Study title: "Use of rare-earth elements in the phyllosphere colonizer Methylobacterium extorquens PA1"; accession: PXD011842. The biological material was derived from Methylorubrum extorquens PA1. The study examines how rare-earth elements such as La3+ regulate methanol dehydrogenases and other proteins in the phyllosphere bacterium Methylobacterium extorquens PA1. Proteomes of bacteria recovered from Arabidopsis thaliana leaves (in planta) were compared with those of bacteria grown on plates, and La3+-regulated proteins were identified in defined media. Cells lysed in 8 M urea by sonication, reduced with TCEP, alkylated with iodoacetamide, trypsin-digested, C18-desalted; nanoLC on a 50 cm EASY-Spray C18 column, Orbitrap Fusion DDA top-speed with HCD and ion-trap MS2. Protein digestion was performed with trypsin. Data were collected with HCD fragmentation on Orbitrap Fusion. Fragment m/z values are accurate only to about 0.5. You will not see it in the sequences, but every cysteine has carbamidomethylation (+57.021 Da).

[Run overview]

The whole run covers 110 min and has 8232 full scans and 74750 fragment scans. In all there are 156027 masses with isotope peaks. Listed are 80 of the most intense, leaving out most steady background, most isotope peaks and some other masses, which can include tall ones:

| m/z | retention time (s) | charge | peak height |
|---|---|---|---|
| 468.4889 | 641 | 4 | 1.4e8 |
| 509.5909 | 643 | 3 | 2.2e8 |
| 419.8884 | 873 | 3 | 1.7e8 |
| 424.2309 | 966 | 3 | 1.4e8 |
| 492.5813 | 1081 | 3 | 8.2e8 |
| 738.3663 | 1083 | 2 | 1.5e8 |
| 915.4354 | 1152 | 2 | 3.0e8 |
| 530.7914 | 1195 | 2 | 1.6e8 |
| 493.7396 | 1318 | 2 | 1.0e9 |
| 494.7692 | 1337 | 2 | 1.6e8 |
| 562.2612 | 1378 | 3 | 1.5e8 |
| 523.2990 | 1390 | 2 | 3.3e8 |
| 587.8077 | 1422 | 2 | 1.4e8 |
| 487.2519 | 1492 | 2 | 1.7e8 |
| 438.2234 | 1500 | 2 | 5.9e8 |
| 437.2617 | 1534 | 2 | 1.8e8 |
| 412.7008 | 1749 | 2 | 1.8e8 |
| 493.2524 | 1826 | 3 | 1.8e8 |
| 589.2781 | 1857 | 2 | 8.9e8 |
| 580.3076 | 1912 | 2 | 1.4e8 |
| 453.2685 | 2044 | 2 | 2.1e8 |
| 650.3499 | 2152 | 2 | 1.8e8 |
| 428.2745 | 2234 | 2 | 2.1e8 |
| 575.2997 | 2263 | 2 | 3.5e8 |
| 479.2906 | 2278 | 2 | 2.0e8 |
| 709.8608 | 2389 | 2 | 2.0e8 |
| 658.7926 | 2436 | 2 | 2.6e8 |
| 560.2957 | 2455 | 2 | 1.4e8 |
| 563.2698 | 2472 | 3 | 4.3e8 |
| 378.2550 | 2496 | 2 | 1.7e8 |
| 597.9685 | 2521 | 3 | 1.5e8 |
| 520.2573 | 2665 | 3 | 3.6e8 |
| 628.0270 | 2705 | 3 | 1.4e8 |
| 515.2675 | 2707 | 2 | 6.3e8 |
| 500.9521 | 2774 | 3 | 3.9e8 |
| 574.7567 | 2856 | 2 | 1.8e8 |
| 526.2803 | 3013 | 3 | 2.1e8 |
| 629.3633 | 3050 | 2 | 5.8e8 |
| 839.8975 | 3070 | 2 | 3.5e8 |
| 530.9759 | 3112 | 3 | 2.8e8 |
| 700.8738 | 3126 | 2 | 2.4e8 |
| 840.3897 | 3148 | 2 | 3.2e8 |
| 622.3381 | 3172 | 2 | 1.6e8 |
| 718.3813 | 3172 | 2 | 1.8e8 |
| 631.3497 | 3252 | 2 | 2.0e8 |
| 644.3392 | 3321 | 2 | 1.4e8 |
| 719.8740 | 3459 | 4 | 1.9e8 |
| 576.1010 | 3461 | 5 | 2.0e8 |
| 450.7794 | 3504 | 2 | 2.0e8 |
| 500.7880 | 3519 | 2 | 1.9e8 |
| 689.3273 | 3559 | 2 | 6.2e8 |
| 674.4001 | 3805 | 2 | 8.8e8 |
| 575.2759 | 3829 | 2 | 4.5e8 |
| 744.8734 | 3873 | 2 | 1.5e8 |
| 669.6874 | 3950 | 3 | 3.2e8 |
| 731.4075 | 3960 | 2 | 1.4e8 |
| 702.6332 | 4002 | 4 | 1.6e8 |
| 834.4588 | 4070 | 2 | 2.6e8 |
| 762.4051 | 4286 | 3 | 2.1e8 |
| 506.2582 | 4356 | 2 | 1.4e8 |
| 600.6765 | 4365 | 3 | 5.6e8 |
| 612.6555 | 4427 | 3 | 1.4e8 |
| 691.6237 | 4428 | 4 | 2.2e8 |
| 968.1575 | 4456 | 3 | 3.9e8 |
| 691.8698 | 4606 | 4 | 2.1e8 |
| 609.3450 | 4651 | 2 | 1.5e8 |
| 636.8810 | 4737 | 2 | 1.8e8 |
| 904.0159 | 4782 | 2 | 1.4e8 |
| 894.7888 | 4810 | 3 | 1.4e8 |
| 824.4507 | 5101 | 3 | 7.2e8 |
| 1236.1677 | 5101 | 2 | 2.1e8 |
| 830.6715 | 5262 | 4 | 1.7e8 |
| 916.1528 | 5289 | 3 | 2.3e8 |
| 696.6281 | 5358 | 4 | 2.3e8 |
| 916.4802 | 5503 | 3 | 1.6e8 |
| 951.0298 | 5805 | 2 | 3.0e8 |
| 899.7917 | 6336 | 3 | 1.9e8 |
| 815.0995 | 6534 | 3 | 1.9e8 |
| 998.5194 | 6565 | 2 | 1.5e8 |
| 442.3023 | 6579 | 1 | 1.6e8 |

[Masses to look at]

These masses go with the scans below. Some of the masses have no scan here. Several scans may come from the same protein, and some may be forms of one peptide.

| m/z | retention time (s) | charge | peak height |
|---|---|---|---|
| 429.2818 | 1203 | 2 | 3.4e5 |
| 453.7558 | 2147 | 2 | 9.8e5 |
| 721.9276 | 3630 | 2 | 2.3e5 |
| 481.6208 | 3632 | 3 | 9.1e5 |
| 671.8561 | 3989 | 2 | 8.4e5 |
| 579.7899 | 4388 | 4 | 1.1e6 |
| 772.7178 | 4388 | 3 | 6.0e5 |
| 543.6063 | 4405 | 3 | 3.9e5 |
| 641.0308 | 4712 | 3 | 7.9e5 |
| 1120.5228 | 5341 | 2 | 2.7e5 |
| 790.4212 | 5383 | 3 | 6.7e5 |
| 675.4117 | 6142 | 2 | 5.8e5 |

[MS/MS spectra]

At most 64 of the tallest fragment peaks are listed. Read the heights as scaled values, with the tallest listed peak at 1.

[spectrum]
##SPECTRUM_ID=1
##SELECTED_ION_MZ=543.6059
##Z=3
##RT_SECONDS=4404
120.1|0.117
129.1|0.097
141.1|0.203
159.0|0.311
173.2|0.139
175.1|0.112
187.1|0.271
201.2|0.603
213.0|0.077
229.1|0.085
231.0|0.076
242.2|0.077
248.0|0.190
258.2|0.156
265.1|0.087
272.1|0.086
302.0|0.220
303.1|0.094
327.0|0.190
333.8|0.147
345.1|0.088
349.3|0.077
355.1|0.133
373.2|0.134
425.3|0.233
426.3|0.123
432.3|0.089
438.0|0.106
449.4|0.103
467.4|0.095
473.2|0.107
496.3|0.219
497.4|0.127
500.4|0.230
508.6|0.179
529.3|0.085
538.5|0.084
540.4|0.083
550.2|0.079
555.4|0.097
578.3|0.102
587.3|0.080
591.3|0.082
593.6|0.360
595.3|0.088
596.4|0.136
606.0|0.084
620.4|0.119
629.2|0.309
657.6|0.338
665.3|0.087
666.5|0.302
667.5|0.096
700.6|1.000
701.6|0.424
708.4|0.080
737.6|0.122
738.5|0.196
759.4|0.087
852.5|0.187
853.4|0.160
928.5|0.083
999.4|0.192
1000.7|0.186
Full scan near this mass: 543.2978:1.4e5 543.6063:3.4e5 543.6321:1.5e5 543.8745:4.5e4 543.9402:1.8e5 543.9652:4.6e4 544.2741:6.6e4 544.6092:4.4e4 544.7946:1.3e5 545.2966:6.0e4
Explained peaks:
Imm-F 120.1
a2 159.0
y1 175.1
b2 187.1
y3^2 213.0
b3 302.0
y6^2 or y9^3 333.8
a4 345.1
b4 373.2
y3 425.3
b10-H2O^2 473.2
y4 496.3
y9^2 500.4
y10^2 550.2
y11^2 593.6
y5 595.3
y12^2 629.2
y6 666.5
y6 M+1 667.5
b8-H2O 759.4
y8 852.5
Best match: ADDAASVFDAAVAHIR [99%]

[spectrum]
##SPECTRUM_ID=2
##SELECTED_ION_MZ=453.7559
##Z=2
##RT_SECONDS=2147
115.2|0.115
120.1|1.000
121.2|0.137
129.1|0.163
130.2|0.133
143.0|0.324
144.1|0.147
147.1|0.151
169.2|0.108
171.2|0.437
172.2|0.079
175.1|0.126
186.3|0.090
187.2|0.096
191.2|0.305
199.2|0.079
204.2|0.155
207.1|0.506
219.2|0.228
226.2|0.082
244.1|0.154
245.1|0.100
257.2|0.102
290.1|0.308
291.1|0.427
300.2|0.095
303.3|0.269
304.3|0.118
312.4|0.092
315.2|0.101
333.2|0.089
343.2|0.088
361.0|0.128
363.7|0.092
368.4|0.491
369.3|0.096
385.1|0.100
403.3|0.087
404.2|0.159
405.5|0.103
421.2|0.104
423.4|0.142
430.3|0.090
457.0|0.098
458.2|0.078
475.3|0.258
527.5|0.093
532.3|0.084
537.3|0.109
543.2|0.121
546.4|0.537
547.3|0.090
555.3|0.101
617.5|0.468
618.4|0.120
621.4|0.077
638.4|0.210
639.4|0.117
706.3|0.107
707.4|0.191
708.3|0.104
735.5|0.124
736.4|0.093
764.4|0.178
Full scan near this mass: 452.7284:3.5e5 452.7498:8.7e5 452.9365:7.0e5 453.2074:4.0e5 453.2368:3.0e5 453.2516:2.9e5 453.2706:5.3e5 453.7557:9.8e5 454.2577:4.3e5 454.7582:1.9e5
Explained peaks:
Imm-F 120.1
b2 143.0
y1 147.1
y2 204.2
b3 290.1
y3 291.1
a4 333.2
b4-H2O 343.2
y4 404.2
y5 475.3
y6 546.4
y6 M+1 547.3
y7 617.5
y7 M+1 618.4
y8 764.4
Best match: AAFAAAISGK [99%]

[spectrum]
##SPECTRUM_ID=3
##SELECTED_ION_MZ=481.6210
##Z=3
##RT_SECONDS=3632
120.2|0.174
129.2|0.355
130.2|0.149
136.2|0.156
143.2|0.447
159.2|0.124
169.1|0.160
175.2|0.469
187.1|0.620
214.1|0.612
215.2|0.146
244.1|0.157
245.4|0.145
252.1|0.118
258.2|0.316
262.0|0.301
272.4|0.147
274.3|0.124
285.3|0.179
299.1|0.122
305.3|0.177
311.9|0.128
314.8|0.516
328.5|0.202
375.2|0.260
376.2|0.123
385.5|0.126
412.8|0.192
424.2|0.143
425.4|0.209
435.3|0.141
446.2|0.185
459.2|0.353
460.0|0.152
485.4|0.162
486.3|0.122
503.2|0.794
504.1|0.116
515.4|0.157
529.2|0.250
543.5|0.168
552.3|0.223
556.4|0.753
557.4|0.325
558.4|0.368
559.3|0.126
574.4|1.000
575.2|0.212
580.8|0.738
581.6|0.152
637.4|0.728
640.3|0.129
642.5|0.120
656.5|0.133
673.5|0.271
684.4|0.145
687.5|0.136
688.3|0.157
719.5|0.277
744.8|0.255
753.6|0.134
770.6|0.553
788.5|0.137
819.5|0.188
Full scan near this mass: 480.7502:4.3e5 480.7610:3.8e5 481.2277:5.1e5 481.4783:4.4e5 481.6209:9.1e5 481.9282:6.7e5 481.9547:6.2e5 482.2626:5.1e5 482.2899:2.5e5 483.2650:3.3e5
Explained peaks:
Imm-F 120.2
y1 175.2
y2 262.0
b5^2 272.4
a3 305.3
y3 375.2
b8^2 435.3
b4 446.2
y4-H2O 485.4
y4 503.2
y4 M+1 504.1
b5 543.5
y5 574.4
y5 M+1 575.2
b6 656.5
y6 673.5
b7 770.6
Best match: FKGLPINVAQLSR [99%]

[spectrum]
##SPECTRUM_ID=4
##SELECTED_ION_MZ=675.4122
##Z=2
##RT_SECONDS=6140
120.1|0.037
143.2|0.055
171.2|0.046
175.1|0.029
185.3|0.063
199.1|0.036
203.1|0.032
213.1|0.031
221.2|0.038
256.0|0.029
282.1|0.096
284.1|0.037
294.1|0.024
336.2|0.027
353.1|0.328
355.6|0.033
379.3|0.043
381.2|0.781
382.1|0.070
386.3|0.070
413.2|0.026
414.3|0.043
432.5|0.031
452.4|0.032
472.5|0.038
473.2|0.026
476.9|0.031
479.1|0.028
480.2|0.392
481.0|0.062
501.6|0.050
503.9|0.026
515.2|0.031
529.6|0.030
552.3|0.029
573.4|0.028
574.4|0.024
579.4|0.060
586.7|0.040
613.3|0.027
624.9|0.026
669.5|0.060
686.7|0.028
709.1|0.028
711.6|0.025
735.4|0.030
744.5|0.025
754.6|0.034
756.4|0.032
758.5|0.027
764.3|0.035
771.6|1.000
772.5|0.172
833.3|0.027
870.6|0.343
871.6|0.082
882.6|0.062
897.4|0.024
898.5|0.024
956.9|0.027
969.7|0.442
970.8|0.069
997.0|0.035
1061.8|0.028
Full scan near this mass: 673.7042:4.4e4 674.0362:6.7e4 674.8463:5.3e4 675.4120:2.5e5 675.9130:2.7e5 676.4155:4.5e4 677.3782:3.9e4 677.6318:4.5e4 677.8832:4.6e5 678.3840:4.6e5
Explained peaks:
y1 175.1
b3 282.1
b4 381.2
b4 M+1 382.1
y7^2 386.3
a5 452.4
y4 472.5
b5 480.2
y5 573.4
b6 579.4
y7-NH3 754.6
y7 771.6
y7 M+1 772.5
y8 870.6
y8 M+1 871.6
y9 969.7
y9 M+1 970.8
Best match: [Gln->pyro-Glu]-QVAVVVPTTLLAR [99%]

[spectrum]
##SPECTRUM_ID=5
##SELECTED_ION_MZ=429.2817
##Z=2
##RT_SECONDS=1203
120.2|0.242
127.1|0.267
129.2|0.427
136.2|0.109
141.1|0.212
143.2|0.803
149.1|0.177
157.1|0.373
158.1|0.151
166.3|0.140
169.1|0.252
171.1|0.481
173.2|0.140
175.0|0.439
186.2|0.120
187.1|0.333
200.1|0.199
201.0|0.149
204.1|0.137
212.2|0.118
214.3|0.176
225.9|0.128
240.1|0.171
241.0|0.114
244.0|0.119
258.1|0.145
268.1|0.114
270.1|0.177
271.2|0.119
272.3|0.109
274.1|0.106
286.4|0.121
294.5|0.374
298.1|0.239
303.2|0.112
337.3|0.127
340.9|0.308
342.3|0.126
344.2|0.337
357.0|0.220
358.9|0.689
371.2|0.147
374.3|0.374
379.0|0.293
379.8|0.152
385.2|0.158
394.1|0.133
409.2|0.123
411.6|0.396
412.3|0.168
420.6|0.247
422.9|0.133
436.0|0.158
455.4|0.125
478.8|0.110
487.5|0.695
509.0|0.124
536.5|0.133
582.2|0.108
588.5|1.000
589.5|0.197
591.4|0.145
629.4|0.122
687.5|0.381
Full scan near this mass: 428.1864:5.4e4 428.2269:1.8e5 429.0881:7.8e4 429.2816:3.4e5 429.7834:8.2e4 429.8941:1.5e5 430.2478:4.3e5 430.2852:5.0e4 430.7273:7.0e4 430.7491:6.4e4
Explained peaks:
a2 143.2
y1-H2O 157.1
b2 171.1
y1 175.0
b3 270.1
y2 303.2
y6^2 344.2
b4 371.2
y3 374.3
precursor-H2O^2 420.6
y4 487.5
y5 588.5
y5 M+1 589.5
y6 687.5
Best match: GLVTIAKR [85%]; or something else [15%]

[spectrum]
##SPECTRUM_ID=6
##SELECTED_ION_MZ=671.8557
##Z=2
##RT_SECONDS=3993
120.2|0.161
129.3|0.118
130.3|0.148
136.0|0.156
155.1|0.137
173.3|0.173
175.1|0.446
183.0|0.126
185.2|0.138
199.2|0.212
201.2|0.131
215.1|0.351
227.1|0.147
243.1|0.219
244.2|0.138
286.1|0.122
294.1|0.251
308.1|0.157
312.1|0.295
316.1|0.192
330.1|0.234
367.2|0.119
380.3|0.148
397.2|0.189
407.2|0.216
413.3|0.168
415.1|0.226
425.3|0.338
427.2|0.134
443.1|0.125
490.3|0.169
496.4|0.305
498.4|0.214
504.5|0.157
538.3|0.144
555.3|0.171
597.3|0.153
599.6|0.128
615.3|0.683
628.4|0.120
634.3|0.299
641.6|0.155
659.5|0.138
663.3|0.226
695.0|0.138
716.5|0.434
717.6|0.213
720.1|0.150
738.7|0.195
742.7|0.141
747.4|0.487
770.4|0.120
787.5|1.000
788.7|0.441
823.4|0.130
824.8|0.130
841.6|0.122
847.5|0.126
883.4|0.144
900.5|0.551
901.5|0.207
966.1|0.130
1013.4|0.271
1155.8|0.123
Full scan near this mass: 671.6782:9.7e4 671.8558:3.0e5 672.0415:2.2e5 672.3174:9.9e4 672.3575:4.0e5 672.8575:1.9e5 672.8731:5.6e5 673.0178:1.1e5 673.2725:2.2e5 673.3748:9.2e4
Explained peaks:
y1 175.1
a2 215.1
b2 243.1
b3-H2O 312.1
b3 330.1
a4 415.1
b4-H2O 425.3
b4 443.1
b5-H2O 538.3
y5-H2O 597.3
y5 615.3
y6 716.5
y6 M+1 717.6
y7 787.5
y7 M+1 788.7
y8-NH3 883.4
y8 900.5
y8 M+1 901.5
y9 1013.4
Best match: ELSIIATPPMDR [99%]

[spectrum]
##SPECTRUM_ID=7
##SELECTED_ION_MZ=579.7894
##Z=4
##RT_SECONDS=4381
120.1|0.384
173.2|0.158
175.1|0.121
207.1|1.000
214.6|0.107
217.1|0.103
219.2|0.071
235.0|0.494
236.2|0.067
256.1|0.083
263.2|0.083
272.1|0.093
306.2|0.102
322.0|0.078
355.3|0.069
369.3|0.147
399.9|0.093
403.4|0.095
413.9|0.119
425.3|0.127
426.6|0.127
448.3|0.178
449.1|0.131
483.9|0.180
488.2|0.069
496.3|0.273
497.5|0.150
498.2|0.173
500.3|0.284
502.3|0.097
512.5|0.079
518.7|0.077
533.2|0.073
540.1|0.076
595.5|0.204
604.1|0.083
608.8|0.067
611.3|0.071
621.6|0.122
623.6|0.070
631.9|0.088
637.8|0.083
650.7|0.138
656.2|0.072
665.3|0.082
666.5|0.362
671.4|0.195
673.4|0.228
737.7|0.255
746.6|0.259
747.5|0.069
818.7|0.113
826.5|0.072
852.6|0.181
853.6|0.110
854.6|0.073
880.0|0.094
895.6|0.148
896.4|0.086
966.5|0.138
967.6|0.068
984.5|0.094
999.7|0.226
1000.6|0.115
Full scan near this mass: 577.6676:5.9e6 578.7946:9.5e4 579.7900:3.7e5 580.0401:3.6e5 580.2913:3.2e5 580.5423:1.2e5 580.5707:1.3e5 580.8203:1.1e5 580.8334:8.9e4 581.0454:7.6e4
Compared with scan 1, the neutral mass is about 687.33 Da heavier. Shared peaks include that scan's y1, y3, y4, y5, y6 and y8.
Explained peaks:
Imm-F 120.1
y1 175.1
a2 207.1
b3 306.2
b4 403.4
y3 425.3
y4 496.3
y5 595.5
y6 666.5
y7 737.7
y8 852.6
y8 M+1 853.6
y9 999.7
y9 M+1 1000.6
Best match: SFAPERADDAASVFDAAVAHIR [99%]

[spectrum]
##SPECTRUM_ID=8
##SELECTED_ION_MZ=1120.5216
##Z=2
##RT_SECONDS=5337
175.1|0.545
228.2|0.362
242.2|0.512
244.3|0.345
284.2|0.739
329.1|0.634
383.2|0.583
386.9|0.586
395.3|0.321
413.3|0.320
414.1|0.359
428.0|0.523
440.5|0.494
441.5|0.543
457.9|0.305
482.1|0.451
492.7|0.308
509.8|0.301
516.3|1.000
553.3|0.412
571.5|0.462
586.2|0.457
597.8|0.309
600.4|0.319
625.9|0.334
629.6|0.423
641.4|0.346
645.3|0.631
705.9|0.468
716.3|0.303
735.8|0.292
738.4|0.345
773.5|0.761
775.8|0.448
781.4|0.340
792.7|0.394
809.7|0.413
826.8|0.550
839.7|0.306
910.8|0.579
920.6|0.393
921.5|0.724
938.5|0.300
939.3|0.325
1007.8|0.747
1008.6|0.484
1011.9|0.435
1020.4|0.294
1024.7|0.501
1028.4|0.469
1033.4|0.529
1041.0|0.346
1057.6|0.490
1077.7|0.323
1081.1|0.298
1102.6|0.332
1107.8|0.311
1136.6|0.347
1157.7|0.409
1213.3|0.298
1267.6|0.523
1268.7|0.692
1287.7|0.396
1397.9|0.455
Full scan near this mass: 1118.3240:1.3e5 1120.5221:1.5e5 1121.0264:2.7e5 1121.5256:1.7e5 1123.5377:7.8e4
Explained peaks:
y1 175.1
b3-H2O 284.2
y4 516.3
y5 645.3
y6 716.3
y7 or b7 773.5
y8 920.6
y18^2 1020.4
y10 1136.6
y11 1267.6
Best match: LSTLENDAEMESFGAELIDR [99%]

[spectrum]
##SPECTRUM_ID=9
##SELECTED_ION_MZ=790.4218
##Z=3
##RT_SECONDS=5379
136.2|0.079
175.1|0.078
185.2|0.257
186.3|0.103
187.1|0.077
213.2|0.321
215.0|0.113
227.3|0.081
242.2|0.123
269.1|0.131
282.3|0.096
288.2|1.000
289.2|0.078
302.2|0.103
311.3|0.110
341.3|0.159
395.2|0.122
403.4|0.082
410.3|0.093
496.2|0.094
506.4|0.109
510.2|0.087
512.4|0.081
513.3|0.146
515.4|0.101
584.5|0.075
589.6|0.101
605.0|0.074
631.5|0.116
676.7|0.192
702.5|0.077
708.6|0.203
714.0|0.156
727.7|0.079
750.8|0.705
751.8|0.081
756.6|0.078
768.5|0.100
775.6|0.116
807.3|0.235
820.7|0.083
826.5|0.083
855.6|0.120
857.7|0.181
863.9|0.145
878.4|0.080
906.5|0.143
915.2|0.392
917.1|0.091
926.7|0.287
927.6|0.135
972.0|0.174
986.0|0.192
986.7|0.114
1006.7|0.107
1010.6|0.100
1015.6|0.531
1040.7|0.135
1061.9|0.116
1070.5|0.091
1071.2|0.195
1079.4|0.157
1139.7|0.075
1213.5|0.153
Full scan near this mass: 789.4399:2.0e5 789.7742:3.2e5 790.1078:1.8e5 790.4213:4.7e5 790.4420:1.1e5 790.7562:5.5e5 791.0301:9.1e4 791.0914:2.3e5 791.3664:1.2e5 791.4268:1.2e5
Explained peaks:
y1 175.1
a2 185.2
b2 213.2
y2 288.2
b3 341.3
y3 403.4
b4-H2O 410.3
y10^2 584.5
y5 631.5
y14^2 750.8
y6 768.5
y15^2 807.3
y7 855.6
y16^2 857.7
y17^2 915.2
y8 926.7
y20^2 1079.4
Best match: VLQSLDTLGAGFQLASHDLDIR [99%]

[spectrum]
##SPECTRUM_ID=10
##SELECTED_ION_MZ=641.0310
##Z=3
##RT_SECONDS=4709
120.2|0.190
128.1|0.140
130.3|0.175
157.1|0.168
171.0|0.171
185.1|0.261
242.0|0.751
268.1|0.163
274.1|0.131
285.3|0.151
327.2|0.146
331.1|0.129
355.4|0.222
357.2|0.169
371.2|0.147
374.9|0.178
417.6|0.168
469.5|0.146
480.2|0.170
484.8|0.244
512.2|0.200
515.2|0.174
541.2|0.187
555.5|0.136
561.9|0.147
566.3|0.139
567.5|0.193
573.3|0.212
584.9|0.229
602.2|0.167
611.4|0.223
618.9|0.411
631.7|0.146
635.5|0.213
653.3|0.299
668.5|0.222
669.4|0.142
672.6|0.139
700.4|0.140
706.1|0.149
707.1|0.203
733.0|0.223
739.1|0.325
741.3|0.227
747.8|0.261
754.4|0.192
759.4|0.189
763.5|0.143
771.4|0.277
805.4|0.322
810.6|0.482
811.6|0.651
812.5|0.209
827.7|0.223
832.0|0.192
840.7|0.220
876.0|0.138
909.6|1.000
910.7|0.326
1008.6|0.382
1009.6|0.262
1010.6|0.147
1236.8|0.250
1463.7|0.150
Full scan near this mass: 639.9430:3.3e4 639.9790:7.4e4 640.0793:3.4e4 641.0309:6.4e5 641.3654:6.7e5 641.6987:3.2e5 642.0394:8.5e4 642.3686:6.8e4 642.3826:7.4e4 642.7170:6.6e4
Explained peaks:
b3 242.0
a4 285.3
y3 331.1
y11^3 374.9
y5 515.2
b13^2 584.9
y12^2 618.9
y13^2 668.5
b16^2 or y15-NH3^2 739.1
y15^2 747.8
y16^2 805.4
y8 810.6
y17^2 840.7
y9 909.6
y9 M+1 910.7
y10 1008.6
y10 M+1 1009.6
y12 1236.8
Best match: AGLADGTVDIVVGTHALLAK [99%]

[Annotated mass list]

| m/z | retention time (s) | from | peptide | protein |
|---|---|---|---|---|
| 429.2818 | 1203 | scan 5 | GLVTIAKR | mfd |
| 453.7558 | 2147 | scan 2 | AAFAAAISGK | mfd |
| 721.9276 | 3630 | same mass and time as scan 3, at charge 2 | FKGLPINVAQLSR | mfd |
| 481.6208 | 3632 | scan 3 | FKGLPINVAQLSR | mfd |
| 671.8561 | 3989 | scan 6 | ELSIIATPPMDR | mfd |
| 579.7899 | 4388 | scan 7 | SFAPERADDAASVFDAAVAHIR | mfd |
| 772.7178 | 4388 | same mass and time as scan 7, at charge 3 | SFAPERADDAASVFDAAVAHIR | mfd |
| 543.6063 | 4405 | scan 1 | ADDAASVFDAAVAHIR | mfd |
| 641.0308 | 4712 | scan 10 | AGLADGTVDIVVGTHALLAK | mfd |
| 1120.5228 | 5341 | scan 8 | LSTLENDAEMESFGAELIDR | mfd |
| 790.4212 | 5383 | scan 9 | VLQSLDTLGAGFQLASHDLDIR | mfd |
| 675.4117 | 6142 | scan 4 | [Gln->pyro-Glu]-QVAVVVPTTLLAR | mfd |

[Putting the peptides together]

- Scans 1, 2, 3, 4, 5, 6, 7, 8, 9 and 10: 10 peptides of Transcription-repair-coupling factor (mfd, A0AAX3WE50, Methylorubrum extorquens). These scans cover residues 402-423, 686-708, 718-730, 742-761, 817-828, 977-998, 1073-1092 and 1184-1191 of its 1196 residues.